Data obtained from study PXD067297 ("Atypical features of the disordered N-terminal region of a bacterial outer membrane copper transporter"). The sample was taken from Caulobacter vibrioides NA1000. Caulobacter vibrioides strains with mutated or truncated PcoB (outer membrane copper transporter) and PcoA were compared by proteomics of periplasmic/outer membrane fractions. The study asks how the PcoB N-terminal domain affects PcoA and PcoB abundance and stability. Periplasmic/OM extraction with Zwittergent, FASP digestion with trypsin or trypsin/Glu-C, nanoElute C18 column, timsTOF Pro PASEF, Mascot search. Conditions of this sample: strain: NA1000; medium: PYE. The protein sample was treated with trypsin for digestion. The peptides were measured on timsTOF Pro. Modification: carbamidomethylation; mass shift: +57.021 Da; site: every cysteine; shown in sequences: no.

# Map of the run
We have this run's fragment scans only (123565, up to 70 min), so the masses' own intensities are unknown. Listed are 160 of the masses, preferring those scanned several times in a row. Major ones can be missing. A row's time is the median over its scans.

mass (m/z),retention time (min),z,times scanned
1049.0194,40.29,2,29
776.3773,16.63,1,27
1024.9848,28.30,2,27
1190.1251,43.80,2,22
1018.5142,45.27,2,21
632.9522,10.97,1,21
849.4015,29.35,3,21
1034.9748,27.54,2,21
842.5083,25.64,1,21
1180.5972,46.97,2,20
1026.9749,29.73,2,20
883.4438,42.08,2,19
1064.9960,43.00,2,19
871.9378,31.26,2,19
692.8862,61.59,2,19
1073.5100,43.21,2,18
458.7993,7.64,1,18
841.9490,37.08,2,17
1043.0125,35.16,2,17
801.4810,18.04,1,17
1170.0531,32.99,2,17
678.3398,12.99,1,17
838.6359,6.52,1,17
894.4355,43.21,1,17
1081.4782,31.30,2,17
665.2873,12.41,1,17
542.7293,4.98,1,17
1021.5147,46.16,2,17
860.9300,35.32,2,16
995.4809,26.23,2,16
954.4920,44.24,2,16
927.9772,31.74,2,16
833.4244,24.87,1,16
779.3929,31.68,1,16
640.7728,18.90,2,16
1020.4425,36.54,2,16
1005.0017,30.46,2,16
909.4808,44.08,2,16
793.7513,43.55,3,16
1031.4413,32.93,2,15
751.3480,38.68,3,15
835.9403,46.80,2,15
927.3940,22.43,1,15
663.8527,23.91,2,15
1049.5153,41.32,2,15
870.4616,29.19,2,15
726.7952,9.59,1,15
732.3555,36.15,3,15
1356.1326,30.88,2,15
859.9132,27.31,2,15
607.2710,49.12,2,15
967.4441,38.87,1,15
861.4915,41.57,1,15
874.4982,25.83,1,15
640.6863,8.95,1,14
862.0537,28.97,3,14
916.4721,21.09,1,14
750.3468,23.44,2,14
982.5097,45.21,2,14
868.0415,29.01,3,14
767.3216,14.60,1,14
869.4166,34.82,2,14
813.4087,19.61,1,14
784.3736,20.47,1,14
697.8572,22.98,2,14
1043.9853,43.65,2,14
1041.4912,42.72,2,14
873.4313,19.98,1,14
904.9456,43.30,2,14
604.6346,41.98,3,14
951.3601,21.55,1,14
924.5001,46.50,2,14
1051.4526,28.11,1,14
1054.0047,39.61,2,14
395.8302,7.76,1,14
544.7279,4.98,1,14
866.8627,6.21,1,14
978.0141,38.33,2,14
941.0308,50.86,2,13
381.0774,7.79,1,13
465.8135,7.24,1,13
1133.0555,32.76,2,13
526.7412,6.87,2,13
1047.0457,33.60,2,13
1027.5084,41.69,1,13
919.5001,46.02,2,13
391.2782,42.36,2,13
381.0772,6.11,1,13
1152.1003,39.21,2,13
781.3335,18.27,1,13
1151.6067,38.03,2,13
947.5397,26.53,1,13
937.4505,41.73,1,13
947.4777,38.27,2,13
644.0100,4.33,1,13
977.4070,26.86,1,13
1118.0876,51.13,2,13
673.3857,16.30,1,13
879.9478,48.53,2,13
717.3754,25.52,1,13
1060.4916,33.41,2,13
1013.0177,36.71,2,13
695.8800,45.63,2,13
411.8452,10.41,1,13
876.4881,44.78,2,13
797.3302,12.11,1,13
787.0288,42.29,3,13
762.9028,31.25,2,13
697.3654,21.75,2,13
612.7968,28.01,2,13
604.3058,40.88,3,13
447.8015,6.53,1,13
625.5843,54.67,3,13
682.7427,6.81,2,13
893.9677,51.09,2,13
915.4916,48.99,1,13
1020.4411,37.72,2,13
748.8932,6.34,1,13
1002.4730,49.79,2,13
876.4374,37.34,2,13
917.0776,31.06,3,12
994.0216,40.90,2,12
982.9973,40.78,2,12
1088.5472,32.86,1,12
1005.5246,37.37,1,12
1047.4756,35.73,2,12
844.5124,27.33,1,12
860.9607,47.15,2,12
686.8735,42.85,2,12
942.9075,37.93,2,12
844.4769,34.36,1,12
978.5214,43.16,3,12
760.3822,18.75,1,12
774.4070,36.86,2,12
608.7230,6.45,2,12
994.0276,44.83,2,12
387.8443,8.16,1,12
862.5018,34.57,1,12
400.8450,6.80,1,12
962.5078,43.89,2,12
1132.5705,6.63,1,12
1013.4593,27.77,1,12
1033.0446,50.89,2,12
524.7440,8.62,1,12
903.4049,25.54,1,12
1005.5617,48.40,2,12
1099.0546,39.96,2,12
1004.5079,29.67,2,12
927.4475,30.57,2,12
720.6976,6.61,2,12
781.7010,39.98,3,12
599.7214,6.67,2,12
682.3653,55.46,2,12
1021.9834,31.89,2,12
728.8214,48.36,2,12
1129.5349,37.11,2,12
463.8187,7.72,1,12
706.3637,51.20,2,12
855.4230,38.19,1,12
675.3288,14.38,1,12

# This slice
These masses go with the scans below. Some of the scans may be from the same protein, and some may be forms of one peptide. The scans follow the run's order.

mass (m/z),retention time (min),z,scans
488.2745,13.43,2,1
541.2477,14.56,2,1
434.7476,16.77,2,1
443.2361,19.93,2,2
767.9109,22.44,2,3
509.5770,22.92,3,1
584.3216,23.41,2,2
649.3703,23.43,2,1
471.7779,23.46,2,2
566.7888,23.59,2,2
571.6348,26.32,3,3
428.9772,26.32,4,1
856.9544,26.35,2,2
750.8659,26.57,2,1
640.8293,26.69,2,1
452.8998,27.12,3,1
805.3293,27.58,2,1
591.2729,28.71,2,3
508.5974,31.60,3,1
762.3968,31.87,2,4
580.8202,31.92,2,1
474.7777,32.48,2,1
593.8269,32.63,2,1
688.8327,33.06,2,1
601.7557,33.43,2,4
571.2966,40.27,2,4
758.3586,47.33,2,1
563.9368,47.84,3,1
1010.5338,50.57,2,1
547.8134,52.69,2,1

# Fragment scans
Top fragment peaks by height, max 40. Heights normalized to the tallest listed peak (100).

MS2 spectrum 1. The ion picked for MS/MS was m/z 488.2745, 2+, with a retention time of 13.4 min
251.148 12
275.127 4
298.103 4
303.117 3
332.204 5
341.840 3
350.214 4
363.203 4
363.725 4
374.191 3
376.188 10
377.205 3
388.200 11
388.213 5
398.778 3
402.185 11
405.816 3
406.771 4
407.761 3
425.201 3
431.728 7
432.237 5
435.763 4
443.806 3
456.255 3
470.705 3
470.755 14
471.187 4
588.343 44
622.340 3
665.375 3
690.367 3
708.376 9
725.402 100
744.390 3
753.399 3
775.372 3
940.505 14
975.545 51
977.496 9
Proposed peptide: LHHVIGSGR (95%)
Source protein: RNA-binding protein ProXp-ala (CCNA_00110, A0A0H3C2S2)
Marked peaks: 251.148: b(2); 350.214: int. HVI; 363.203: y(7)++; 374.191: int. HHV; 376.188: y(4); 388.213: b(3); 431.728: y(8)++; 588.343: y(6); 708.376: y(7)-NH3; 725.402: y(7); 975.545: precursor

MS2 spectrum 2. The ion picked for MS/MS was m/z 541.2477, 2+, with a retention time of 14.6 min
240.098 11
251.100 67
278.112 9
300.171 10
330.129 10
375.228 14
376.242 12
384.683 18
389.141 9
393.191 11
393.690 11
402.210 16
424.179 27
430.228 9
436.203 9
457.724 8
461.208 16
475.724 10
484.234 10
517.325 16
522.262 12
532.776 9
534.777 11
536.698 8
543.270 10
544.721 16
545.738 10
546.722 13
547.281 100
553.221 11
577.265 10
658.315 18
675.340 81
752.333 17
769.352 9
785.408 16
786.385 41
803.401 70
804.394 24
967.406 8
Proposed peptide: DYQQGDTVR (99%)
Source protein: Heme exporter protein C (ccmC, A0A0H3CD74)
Marked peaks: 251.100: a(2); 375.228: y(3); 389.141: b(3)-H2O; 393.191: y(7)-H2O++; 393.690: y(7)-NH3++; 402.210: y(7)++; 547.281: y(5); 658.315: y(6)-NH3; 675.340: y(6); 786.385: y(7)-NH3; 803.401: y(7)

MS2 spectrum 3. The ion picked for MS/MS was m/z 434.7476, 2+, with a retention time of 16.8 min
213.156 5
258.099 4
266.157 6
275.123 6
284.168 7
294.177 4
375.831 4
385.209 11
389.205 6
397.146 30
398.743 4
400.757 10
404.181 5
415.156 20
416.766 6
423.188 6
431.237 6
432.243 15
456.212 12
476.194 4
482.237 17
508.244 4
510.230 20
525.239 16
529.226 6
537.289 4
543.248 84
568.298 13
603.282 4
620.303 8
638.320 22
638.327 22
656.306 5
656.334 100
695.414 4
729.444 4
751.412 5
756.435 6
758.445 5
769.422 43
Proposed peptide: VLLSGDHK (99%)
Source protein: tRNA (guanine-N(1)-)-methyltransferase (trmD, Q9ABM9)
Marked peaks: 213.156: b(2); 266.157: y(2)-H2O; 284.168: y(2); 385.209: y(7)++; 456.212: y(4); 525.239: y(5)-H2O; 543.248: y(5); 638.327: y(6)-H2O; 656.334: y(6); 751.412: y(7)-H2O; 769.422: y(7)

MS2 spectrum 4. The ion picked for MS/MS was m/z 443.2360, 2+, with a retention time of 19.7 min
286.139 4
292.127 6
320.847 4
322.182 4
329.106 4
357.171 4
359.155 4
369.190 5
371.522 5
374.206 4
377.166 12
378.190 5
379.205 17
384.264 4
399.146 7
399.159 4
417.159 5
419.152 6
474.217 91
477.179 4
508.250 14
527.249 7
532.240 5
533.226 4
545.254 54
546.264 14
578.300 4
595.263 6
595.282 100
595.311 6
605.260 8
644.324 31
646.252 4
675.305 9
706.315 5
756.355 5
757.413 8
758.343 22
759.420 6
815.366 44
Proposed peptide: AGLVAPDDK (99%)
Source protein: 3-isopropylmalate dehydratase large subunit (leuC, B8GY66)
Marked peaks: 359.155: y(3)-H2O; 377.166: y(3); 379.205: y(7)++; 399.146: int. APDD; 474.217: y(4); 527.249: y(5)-H2O; 545.254: y(5); 644.324: y(6); 757.413: y(7)

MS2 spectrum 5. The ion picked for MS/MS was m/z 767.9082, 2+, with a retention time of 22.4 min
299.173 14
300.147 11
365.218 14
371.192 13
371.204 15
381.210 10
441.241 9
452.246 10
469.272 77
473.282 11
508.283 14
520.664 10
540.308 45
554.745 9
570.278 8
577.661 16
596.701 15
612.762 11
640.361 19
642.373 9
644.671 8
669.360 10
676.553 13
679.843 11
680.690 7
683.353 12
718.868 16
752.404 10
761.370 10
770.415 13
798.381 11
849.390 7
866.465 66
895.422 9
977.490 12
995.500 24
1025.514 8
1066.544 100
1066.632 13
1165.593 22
Proposed peptide: VAQAVAEPEPAPVEK (90%)
Source protein: Nucleoside-diphosphate-sugar epimerase (CCNA_02942, A0A0H3CAD1)
Marked peaks: 299.173: b(3); 365.218: int. PAPV; 371.192: int. AVAE; 452.246: b(5)-NH3; 469.272: b(5); 540.308: b(6); 640.361: y(6); 669.360: b(7); 866.465: y(8); 977.490: y(9)-H2O; 995.500: y(9); 1066.544: y(10); 1165.593: y(11)

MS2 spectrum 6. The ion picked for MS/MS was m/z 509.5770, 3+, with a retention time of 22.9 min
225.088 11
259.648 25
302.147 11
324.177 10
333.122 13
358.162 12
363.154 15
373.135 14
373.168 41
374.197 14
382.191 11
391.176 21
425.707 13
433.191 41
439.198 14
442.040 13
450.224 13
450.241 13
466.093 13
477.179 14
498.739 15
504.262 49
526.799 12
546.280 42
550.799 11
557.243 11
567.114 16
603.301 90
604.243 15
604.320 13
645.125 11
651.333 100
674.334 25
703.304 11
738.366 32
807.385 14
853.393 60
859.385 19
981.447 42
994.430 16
Proposed peptide: not identified
Some peaks fit a peptide that may have been co-isolated: SHHALGANSFIEDK (3+), giving 433.191: b(4); 546.280: b(5); 603.301: b(6); 651.333: y(5); 674.334: b(7); 738.366: y(6)

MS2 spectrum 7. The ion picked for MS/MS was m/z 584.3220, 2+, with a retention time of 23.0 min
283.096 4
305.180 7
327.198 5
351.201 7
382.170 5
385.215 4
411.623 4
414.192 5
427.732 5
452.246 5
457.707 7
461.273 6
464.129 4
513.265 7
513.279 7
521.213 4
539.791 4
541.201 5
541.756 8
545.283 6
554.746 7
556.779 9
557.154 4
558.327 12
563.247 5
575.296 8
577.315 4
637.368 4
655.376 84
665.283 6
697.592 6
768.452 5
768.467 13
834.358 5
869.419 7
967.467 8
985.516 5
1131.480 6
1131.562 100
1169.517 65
Proposed peptide: VDGQLPPGVTGK (90%)
Source protein: 3-isopropylmalate dehydratase large subunit (leuC, B8GY66)
Marked peaks: 305.180: y(3); 351.201: int. PPGV; 382.170: b(4)-H2O; 461.273: y(5); 513.265: b(5); 558.327: y(6); 637.368: y(7)-H2O; 655.376: y(7); 768.467: y(8)

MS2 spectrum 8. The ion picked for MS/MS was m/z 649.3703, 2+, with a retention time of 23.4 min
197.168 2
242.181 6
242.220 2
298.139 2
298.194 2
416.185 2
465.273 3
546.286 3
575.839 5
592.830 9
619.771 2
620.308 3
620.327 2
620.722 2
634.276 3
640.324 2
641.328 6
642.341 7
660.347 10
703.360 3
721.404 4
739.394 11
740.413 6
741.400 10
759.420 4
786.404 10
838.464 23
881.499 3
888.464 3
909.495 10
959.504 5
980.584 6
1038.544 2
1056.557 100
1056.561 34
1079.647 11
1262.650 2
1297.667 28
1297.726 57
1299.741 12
Proposed peptide: IKPAEVDKVVAE (99%)
Source protein: Probable GTP-binding protein EngB (engB, B8H1E7)
Marked peaks: 298.139: int. PAE; 575.839: b(11)++; 592.830: y(11)++; 640.324: int. PAEVDK; 642.341: y(6)-H2O; 660.347: y(6); 741.400: y(7)-H2O; 759.420: y(7); 881.499: b(8); 888.464: y(8); 959.504: y(9); 980.584: b(9); 1038.544: y(10)-H2O; 1056.557: y(10); 1079.647: b(10); 1297.726: precursor

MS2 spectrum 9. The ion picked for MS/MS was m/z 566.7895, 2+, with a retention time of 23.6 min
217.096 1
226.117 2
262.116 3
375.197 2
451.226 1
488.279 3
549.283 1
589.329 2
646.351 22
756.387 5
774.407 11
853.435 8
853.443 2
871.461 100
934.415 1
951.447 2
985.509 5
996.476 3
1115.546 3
Proposed peptide: FNPQGTLAER (99%)
Source protein: Succinyl-CoA:3-ketoacid-coenzyme A transferase subunit A (CCNA_00206, A0A0H3C5D7)
Marked peaks: 226.117: int. PQ; 262.116: b(2); 375.197: y(3); 488.279: y(4); 589.329: y(5); 646.351: y(6); 756.387: y(7)-H2O; 774.407: y(7); 853.443: y(8)-H2O; 871.461: y(8); 985.509: y(9)

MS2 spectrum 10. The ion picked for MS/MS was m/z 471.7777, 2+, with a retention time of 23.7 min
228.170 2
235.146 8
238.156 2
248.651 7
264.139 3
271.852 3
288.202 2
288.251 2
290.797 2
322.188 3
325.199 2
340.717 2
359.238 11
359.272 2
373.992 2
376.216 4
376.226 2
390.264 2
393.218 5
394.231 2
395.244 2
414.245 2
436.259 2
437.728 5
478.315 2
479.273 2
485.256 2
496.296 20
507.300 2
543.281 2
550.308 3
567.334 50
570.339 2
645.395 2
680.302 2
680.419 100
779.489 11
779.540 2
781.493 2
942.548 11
Proposed peptide: YVLAHALR (99%)
Source protein: 16S rRNA m(2)G 1207 methyltransferase RsmC (CCNA_01914, A0A0H3C929)
Marked peaks: 235.146: a(2); 248.651: y(4)++; 288.202: y(2); 322.188: int. LAH; 340.717: y(6)++; 359.238: y(3); 376.226: b(3); 479.273: y(4)-NH3; 496.296: y(4); 550.308: y(5)-NH3; 567.334: y(5); 680.419: y(6); 779.489: y(7); 942.548: precursor

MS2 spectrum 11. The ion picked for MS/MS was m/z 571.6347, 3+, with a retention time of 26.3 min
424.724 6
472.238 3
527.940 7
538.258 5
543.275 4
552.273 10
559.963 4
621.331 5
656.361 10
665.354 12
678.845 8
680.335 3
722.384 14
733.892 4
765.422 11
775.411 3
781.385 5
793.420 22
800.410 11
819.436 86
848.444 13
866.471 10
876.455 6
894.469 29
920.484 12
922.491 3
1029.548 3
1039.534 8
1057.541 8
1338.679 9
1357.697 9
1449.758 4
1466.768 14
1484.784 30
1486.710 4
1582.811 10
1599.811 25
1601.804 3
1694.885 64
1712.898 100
Proposed peptide: LDKDAIHTPGIYVDR (99%)
Source protein: Succinyl-CoA:3-ketoacid-coenzyme A transferase subunit A (CCNA_00206, A0A0H3C5D7)
Marked peaks: 472.238: b(4); 543.275: b(5); 552.273: y(4); 621.331: y(11)++; 656.361: b(6); 665.354: y(5); 678.845: y(12)++; 722.384: y(6); 733.892: y(13)-H2O++; 765.422: a(7); 775.411: b(7)-H2O; 793.420: b(7); 800.410: y(14)++; 819.436: y(7); 866.471: a(8); 876.455: b(8)-H2O; 894.469: b(8); 920.484: y(8); 1039.534: y(9)-H2O; 1057.541: y(9); 1338.679: y(12)-H2O; 1466.768: y(13)-H2O; 1484.784: y(13); 1599.811: y(14); 1712.898: precursor

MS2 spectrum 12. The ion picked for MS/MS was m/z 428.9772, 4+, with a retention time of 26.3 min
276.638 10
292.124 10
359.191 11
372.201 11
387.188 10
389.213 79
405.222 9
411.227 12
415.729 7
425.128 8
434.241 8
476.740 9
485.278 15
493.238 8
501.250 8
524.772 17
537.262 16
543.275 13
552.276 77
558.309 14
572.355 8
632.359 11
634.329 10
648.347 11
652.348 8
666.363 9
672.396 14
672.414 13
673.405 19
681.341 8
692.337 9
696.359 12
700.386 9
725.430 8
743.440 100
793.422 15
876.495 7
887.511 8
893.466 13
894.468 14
The same neutral mass as scan 11, in a different charge state and at about the same time. Shared peaks include scan 11's b(5), b(7), b(8) and y(4).
Proposed peptide: LDKDAIHTPGIYVDR (85%); none of these (15%)
Source protein: Succinyl-CoA:3-ketoacid-coenzyme A transferase subunit A (CCNA_00206, A0A0H3C5D7)
Marked peaks: 276.638: y(4)++; 389.213: y(3); 524.772: b(10)++; 543.275: b(5); 552.276: y(4); 793.422: b(7); 894.468: b(8)

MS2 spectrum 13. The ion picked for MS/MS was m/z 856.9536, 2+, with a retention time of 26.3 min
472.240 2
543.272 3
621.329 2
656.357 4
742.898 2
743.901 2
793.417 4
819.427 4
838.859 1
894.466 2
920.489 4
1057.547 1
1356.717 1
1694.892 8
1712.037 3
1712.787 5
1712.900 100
The same neutral mass as scan 11, at another charge and at about the same time. Shared peaks include that scan's b(5), b(6), b(7), b(8), y(7), y(8), y(9) and y(11)++.
Proposed peptide: LDKDAIHTPGIYVDR (99%)
Source protein: Succinyl-CoA:3-ketoacid-coenzyme A transferase subunit A (CCNA_00206, A0A0H3C5D7)
Marked peaks: 472.240: b(4); 543.272: b(5); 621.329: y(11)++; 656.357: b(6); 742.898: y(13)++; 793.417: b(7); 819.427: y(7); 894.466: b(8); 920.489: y(8); 1057.547: y(9); 1356.717: y(12); 1712.900: precursor

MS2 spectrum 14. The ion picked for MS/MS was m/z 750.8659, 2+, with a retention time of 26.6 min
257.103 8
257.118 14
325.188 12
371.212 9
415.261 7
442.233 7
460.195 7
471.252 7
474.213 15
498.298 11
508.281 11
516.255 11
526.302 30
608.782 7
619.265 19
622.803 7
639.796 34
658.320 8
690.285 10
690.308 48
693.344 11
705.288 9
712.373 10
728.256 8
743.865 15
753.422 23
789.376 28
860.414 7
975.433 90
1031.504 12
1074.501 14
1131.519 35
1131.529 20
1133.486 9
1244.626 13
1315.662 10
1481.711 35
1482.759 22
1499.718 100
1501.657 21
Proposed peptide: GQALGVDAVADEEAR (99%)
Source protein: 3-isopropylmalate dehydratase large subunit (leuC, B8GY66)
Marked peaks: 508.281: b(6)-H2O; 526.302: b(6); 619.265: y(5); 622.803: y(12)++; 658.320: y(13)++; 690.308: y(6); 712.373: b(8); 789.376: y(7); 860.414: y(8); 975.433: y(9); 1074.501: y(10); 1131.529: y(11); 1244.626: y(12); 1315.662: y(13)

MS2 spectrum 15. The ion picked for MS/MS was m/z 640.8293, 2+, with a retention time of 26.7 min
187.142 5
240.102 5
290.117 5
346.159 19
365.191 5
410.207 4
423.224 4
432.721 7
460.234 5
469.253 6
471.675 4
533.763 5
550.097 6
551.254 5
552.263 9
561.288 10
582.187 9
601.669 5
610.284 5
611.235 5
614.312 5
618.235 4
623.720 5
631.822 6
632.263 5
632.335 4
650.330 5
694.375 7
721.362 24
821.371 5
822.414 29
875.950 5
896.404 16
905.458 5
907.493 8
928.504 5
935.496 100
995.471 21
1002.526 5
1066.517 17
Proposed peptide: TLAVADHNIPTE (85%); none of these (15%)
Source protein: 3-isopropylmalate dehydratase large subunit (leuC, B8GY66)
Marked peaks: 187.142: a(2); 346.159: y(3); 365.191: int. HNI; 533.763: y(10)++; 631.822: precursor-H2O++; 822.414: b(8); 896.404: y(8); 935.496: b(9); 995.471: y(9); 1066.517: y(10)

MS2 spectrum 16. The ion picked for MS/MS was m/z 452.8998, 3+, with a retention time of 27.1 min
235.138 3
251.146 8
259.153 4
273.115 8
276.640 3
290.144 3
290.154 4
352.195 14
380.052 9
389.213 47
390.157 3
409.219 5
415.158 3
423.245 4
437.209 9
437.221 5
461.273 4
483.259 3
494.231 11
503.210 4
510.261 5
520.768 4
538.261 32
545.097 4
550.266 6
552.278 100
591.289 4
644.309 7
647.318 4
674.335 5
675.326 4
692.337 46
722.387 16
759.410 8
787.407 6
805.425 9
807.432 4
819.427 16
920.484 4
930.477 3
Compared with scan 12, the neutral mass is about 356.20 Da lighter. Recurring here: scan 12's y(3), y(4) and y(4)++. Shifted by that mass: scan 12's b(7) to 437.209 (b(4) here), b(8) to 538.261 (b(5) here).
Proposed peptide: DAIHTPGIYVDR (99%)
Source protein: Succinyl-CoA:3-ketoacid-coenzyme A transferase subunit A (CCNA_00206, A0A0H3C5D7)
Marked peaks: 273.115: y(2)-NH3; 276.640: y(4)++; 290.144: y(2); 352.195: int. IHT; 389.213: y(3); 409.219: a(4); 437.209: b(4); 520.768: y(9)-NH3++; 538.261: b(5); 552.278: y(4); 674.335: b(7)-H2O; 692.337: b(7); 722.387: y(6); 787.407: b(8)-H2O; 805.425: b(8); 819.427: y(7); 920.484: y(8)

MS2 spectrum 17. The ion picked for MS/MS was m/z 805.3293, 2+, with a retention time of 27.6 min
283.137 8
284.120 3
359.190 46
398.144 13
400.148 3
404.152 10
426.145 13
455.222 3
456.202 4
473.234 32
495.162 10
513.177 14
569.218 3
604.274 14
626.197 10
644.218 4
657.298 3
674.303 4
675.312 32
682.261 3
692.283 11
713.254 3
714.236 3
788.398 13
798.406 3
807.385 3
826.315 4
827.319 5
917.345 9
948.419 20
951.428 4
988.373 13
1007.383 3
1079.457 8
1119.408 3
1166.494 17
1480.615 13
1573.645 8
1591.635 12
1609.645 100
Proposed peptide: EPGCSMCLAMNPDK (99%)
Source protein: 3-isopropylmalate dehydratase large subunit (leuC, B8GY66)
Marked peaks: 284.120: b(3); 359.190: y(3); 426.145: b(4)-H2O; 455.222: y(4)-H2O; 456.202: y(4)-NH3; 473.234: y(4); 513.177: b(5)-H2O; 604.274: y(5); 644.218: b(6)-H2O; 657.298: y(6)-H2O; 675.312: y(6); 692.283: y(12)++; 788.398: y(7); 917.345: b(8)-H2O; 948.419: y(8); 988.373: b(9)-H2O; 1079.457: y(9); 1119.408: b(10)-H2O; 1166.494: y(10); 1480.615: y(13); 1609.645: precursor

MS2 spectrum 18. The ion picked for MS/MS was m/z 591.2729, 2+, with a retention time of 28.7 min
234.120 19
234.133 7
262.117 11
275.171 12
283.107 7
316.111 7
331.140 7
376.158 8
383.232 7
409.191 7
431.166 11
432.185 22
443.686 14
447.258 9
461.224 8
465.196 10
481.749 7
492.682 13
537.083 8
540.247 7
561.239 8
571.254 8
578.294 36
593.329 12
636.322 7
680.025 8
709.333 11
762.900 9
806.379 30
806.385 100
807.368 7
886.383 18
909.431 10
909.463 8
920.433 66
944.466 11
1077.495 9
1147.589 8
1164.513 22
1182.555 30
Proposed peptide: NFNPMMATAGK (99%)
Source protein: Succinyl-CoA:3-ketoacid-coenzyme A transferase subunit A (CCNA_00206, A0A0H3C5D7)
Marked peaks: 234.120: a(2); 262.117: b(2); 275.171: y(3); 376.158: b(3); 447.258: y(5); 578.294: y(6); 709.333: y(7); 806.385: y(8); 920.433: y(9)

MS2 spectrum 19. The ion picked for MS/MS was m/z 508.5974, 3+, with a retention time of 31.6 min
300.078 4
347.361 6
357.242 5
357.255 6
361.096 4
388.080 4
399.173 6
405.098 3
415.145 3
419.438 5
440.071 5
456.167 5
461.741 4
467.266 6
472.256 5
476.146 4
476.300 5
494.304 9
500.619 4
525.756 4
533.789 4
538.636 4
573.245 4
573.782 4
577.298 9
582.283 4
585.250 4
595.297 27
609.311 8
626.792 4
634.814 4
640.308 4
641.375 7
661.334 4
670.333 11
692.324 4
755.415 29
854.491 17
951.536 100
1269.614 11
Proposed peptide: ALADSDPVNFHPLK (99%)
Source protein: RNA-binding protein ProXp-ala (CCNA_00110, A0A0H3C2S2)
Marked peaks: 357.255: y(3); 399.173: int. NFH; 415.145: int. DSDP; 494.304: y(4); 533.789: y(9)++; 573.245: b(6); 577.298: y(10)++; 595.297: int. PVNFH; 634.814: y(11)++; 641.375: y(5); 661.334: y(12)-H2O++; 670.333: y(12)++; 755.415: y(6); 854.491: y(7); 951.536: y(8)

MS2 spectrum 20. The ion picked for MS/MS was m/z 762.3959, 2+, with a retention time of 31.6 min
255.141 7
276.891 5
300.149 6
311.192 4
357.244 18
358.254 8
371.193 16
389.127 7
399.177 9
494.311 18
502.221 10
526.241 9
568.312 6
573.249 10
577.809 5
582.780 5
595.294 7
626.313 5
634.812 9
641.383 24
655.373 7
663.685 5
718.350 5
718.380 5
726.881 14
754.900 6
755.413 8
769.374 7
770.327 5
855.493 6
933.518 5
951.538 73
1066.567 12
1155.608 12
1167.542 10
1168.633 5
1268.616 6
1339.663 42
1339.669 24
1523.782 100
The same neutral mass as scan 19, in a different charge state and at about the same time. The peaks in common include that scan's b(6), y(4), y(5), y(6), y(8) and y(11)++.
Proposed peptide: ALADSDPVNFHPLK (99%)
Source protein: RNA-binding protein ProXp-ala (CCNA_00110, A0A0H3C2S2)
Marked peaks: 357.244: y(3); 371.193: b(4); 389.127: int. ADSD; 399.177: int. NFH; 494.311: y(4); 573.249: b(6); 595.294: int. PVNFH; 626.313: y(11)-NH3++; 634.812: y(11)++; 641.383: y(5); 718.350: y(13)-NH3++; 726.881: y(13)++; 755.413: y(6); 769.374: b(8); 951.538: y(8); 1066.567: y(9); 1167.542: b(11); 1268.616: y(11); 1339.663: y(12); 1523.782: precursor

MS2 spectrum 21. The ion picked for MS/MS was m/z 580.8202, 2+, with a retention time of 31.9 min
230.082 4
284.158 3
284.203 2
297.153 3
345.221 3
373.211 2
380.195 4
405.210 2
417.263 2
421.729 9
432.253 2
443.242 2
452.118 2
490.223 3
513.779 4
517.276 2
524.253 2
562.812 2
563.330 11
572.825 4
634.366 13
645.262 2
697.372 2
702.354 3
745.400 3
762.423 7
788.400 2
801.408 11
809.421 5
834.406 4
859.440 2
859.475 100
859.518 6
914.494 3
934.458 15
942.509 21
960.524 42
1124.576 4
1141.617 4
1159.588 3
Proposed peptide: VTTPQAFAGLR (99%)
Source protein: 3-isopropylmalate dehydratase large subunit (leuC, B8GY66)
Marked peaks: 284.158: b(3)-H2O; 297.153: int. PQA; 345.221: y(3); 421.729: y(8)-NH3++; 563.330: y(5); 634.366: y(6); 762.423: y(7); 859.475: y(8); 942.509: y(9)-H2O; 960.524: y(9)

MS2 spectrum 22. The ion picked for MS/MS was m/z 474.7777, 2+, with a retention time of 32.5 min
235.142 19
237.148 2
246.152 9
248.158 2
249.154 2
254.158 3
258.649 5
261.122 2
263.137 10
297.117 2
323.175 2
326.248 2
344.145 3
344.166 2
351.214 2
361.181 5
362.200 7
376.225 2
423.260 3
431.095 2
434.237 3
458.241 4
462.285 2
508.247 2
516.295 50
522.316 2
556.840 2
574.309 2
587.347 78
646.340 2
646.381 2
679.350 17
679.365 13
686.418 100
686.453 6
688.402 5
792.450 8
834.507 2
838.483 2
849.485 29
Proposed peptide: VYVLIDAR (99%)
Source protein: Probable GTP-binding protein EngB (engB, B8H1E7)
Marked peaks: 235.142: a(2); 246.152: y(2); 263.137: b(2); 361.181: y(3); 362.200: b(3); 587.347: y(5); 686.418: y(6); 849.485: y(7)

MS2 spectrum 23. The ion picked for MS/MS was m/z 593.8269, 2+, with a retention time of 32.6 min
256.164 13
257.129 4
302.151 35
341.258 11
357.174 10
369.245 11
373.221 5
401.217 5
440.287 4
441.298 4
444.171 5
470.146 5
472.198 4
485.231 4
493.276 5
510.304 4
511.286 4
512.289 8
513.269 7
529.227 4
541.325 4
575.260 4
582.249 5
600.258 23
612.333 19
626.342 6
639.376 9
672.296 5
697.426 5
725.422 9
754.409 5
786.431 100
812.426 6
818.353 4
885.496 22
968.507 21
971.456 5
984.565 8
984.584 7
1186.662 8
Proposed peptide: AMVVPGSGLVKE (85%); none of these (15%)
Source protein: 3-isopropylmalate dehydratase large subunit (leuC, B8GY66)
Marked peaks: 302.151: b(3); 373.221: a(4); 401.217: b(4); 511.286: int. PGSGLV; 786.431: y(8); 812.426: b(9); 885.496: y(9); 984.565: y(10)

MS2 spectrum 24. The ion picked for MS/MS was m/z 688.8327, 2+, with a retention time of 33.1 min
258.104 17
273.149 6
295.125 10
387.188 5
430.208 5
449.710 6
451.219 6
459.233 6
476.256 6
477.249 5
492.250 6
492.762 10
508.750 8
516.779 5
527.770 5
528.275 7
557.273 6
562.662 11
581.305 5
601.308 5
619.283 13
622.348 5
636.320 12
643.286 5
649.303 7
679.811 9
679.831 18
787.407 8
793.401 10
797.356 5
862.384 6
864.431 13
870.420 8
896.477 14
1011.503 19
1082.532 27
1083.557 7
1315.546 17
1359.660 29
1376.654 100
Proposed peptide: HTFDFLTNPER (60%); none of these (40%)
Source protein: Heme exporter protein C (ccmC, A0A0H3CD74), if the peptide is right
Marked peaks: 679.831: precursor-H2O++; 1376.654: precursor

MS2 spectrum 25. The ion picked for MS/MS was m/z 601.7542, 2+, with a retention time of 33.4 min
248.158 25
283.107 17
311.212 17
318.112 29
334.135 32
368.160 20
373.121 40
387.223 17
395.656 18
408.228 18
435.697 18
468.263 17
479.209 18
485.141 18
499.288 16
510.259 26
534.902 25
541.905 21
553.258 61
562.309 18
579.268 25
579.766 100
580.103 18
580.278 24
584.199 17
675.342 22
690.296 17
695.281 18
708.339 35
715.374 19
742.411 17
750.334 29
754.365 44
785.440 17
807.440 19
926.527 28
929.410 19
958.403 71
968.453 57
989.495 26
Proposed peptide: MDAMPPSDLPE (70%); none of these (30%)
Source protein: Probable GTP-binding protein EngB (engB, B8H1E7), if the peptide is right
Marked peaks: 318.112: b(3); 754.365: y(7); 958.403: b(9)

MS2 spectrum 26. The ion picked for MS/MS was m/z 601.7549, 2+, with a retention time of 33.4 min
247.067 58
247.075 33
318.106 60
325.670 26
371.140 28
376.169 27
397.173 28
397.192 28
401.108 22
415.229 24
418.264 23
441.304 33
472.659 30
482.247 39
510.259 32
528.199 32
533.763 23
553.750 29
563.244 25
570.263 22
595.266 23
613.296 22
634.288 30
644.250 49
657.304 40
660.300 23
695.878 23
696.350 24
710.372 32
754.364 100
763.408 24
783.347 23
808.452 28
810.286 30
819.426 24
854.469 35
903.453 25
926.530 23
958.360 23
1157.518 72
Proposed peptide: MDAMPPSDLPE (70%); none of these (30%)
Source protein: Probable GTP-binding protein EngB (engB, B8H1E7), if the peptide is right
Marked peaks: 247.075: b(2); 318.106: b(3); 397.173: int. PPSD; 397.192: int. AMPP; 510.259: int. PPSDL; 528.199: b(5)-H2O; 657.304: y(6); 754.364: y(7)

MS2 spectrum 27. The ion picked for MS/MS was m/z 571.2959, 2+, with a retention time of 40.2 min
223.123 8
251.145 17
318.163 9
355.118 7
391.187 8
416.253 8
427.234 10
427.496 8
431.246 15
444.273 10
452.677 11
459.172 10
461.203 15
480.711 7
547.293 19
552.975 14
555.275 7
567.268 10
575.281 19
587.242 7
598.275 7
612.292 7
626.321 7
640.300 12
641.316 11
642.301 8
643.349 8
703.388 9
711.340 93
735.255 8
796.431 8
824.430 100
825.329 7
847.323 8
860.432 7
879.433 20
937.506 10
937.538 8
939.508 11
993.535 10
Proposed peptide: HLPYEAILGE (99%)
Source protein: 16S rRNA m(2)G 1207 methyltransferase RsmC (CCNA_01914, A0A0H3C929)
Marked peaks: 251.145: b(2); 318.163: y(3); 431.246: y(4); 640.300: b(5); 711.340: b(6); 796.431: a(7); 824.430: b(7); 937.506: b(8)

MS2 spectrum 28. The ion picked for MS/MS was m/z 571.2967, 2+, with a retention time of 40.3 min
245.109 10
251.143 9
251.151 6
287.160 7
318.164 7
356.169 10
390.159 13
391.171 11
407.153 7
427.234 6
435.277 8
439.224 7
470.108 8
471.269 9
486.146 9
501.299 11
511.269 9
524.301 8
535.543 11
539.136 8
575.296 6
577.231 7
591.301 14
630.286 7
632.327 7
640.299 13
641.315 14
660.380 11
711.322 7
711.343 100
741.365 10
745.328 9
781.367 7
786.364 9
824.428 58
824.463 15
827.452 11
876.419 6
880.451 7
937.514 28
The same precursor as scan 27 and at about the same time. Shared peaks include scan 27's b(2), b(5), b(6), b(7), b(8) and y(3).
Proposed peptide: HLPYEAILGE (99%)
Source protein: 16S rRNA m(2)G 1207 methyltransferase RsmC (CCNA_01914, A0A0H3C929)
Marked peaks: 251.151: b(2); 318.164: y(3); 511.269: b(4); 640.299: b(5); 711.343: b(6); 824.428: b(7); 937.514: b(8)

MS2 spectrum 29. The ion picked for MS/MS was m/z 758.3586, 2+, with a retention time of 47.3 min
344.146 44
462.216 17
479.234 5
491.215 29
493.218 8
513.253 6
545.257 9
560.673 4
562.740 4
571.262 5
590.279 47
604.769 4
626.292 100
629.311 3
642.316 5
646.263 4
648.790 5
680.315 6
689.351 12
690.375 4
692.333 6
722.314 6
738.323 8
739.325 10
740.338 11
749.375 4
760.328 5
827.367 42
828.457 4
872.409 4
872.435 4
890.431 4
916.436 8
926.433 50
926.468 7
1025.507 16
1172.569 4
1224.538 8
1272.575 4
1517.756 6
Proposed peptide: DLDFVVSNPPFHE (99%)
Source protein: 16S rRNA m(2)G 1207 methyltransferase RsmC (CCNA_01914, A0A0H3C929)
Marked peaks: 344.146: b(3); 491.215: b(4); 513.253: y(9)++; 590.279: b(5); 626.292: y(5); 689.351: b(6); 692.333: y(12)-NH3++; 722.314: y(6)-H2O; 740.338: y(6); 827.367: y(7); 872.409: b(8)-H2O; 890.431: b(8); 926.433: y(8); 1025.507: y(9); 1172.569: y(10)

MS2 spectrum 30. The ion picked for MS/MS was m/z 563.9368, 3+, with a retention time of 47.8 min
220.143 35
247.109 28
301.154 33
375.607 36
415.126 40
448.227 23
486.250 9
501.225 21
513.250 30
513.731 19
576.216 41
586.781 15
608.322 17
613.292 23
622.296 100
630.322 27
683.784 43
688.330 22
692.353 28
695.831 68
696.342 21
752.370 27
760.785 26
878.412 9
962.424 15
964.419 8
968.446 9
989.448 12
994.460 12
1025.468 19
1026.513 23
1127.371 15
Proposed peptide: ADLFAFFDAHGVDHK (99%)
Source protein: RNA-binding protein ProXp-ala (CCNA_00110, A0A0H3C2S2)
Marked peaks: 513.250: y(9)++; 586.781: y(10)++; 613.292: y(11)-H2O++; 622.296: y(11)++; 692.353: y(6); 695.831: y(12)++; 752.370: y(13)++; 878.412: y(8); 1025.468: y(9)

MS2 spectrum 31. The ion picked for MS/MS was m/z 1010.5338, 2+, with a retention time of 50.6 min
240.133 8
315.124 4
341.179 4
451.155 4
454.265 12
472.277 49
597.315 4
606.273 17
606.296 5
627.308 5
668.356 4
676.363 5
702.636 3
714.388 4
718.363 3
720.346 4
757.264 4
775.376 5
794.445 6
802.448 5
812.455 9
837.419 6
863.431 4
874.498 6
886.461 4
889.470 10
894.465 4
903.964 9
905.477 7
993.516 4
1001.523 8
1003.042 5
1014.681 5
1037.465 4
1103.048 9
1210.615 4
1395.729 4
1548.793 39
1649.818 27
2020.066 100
Proposed peptide: TLGVTPGSVTAFGLINDTEK (90%)
Source protein: RNA-binding protein ProXp-ala (CCNA_00110, A0A0H3C2S2)
Marked peaks: 454.265: b(5)-H2O; 472.277: b(5); 606.273: y(5); 794.445: b(9)-H2O; 812.455: b(9); 889.470: y(8); 894.465: y(18)-H2O++; 1001.523: precursor-H2O++; 1548.793: y(15); 2020.066: precursor

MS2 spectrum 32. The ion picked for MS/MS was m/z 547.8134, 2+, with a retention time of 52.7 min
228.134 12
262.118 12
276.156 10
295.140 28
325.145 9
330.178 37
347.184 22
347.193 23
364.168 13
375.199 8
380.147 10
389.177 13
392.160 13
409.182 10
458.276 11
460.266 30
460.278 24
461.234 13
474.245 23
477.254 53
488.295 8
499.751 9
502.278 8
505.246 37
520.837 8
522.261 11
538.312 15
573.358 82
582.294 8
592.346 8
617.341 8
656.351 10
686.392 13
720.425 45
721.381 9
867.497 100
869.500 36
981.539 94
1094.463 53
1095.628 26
Proposed peptide: INFFLLAEK (99%)
Source protein: Probable GTP-binding protein EngB (engB, B8H1E7)
Marked peaks: 228.134: b(2); 262.118: int. NF; 276.156: y(2); 347.193: y(3); 375.199: b(3); 460.278: y(4); 505.246: b(4)-NH3; 522.261: b(4); 573.358: y(5); 617.341: b(5)-H2O; 720.425: y(6); 867.497: y(7); 981.539: y(8)

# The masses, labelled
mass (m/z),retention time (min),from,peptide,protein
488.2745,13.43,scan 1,LHHVIGSGR,RNA-binding protein ProXp-ala (A0A0H3C2S2)
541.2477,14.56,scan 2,DYQQGDTVR,ccmC
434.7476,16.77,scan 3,VLLSGDHK,trmD
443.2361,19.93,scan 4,AGLVAPDDK,leuC
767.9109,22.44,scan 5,VAQAVAEPEPAPVEK,Nucleoside-diphosphate-sugar epimerase (A0A0H3CAD1)
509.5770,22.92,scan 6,no label,-
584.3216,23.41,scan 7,VDGQLPPGVTGK,leuC
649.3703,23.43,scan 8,IKPAEVDKVVAE,engB
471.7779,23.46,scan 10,YVLAHALR,16S rRNA m(2)G 1207 methyltransferase RsmC (A0A0H3C929)
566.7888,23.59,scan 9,FNPQGTLAER,Succinyl-CoA:3-ketoacid-coenzyme A transferase subunit A (A0A0H3C5D7)
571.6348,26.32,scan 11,LDKDAIHTPGIYVDR,Succinyl-CoA:3-ketoacid-coenzyme A transferase subunit A (A0A0H3C5D7)
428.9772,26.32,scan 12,LDKDAIHTPGIYVDR,Succinyl-CoA:3-ketoacid-coenzyme A transferase subunit A (A0A0H3C5D7)
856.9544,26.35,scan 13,LDKDAIHTPGIYVDR,Succinyl-CoA:3-ketoacid-coenzyme A transferase subunit A (A0A0H3C5D7)
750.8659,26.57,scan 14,GQALGVDAVADEEAR,leuC
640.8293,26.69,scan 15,TLAVADHNIPTE,leuC
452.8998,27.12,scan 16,DAIHTPGIYVDR,Succinyl-CoA:3-ketoacid-coenzyme A transferase subunit A (A0A0H3C5D7)
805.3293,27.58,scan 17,EPGCSMCLAMNPDK,leuC
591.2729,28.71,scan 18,NFNPMMATAGK,Succinyl-CoA:3-ketoacid-coenzyme A transferase subunit A (A0A0H3C5D7)
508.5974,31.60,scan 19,ALADSDPVNFHPLK,RNA-binding protein ProXp-ala (A0A0H3C2S2)
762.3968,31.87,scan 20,ALADSDPVNFHPLK,RNA-binding protein ProXp-ala (A0A0H3C2S2)
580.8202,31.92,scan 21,VTTPQAFAGLR,leuC
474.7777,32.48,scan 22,VYVLIDAR,engB
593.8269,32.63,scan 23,AMVVPGSGLVKE,leuC
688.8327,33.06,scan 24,HTFDFLTNPER (uncertain),"ccmC, if the peptide is right"
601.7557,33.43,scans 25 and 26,MDAMPPSDLPE (uncertain),"engB, if the peptide is right"
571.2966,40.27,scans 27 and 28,HLPYEAILGE,16S rRNA m(2)G 1207 methyltransferase RsmC (A0A0H3C929)
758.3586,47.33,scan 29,DLDFVVSNPPFHE,16S rRNA m(2)G 1207 methyltransferase RsmC (A0A0H3C929)
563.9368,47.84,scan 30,ADLFAFFDAHGVDHK,RNA-binding protein ProXp-ala (A0A0H3C2S2)
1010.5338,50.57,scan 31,TLGVTPGSVTAFGLINDTEK,RNA-binding protein ProXp-ala (A0A0H3C2S2)
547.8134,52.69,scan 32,INFFLLAEK,engB

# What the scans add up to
- Scans 1, 19, 20, 30 and 31: 4 peptides of RNA-binding protein ProXp-ala (CCNA_00110, A0A0H3C2S2). These scans cover residues 5-19, 72-80, 92-111 and 120-133 of its 168 residues.
- Scans 4, 7, 14, 15, 17, 21 and 23: 7 peptides of 3-isopropylmalate dehydratase large subunit (leuC, B8GY66). These scans cover residues 35-45, 57-83, 173-184, 233-241, 381-392 and 412-425 of its 479 residues.
- Scans 8, 22 and 32: 3 peptides of Probable GTP-binding protein EngB (engB, B8H1E7). These scans cover residues 93-101, 140-147 and 178-189 of its 229 residues. Scans 25 and 26 may belong here too.
- Scans 9, 11, 12, 13, 16 and 18: 4 peptides of Succinyl-CoA:3-ketoacid-coenzyme A transferase subunit A (CCNA_00206, A0A0H3C5D7). These scans cover residues 99-108, 175-185 and 200-214 of its 236 residues.
- Scans 10, 27, 28 and 29: 3 peptides of 16S rRNA m(2)G 1207 methyltransferase RsmC (CCNA_01914, A0A0H3C929). These scans cover residues 60-67, 227-239 and 272-281 of its 302 residues.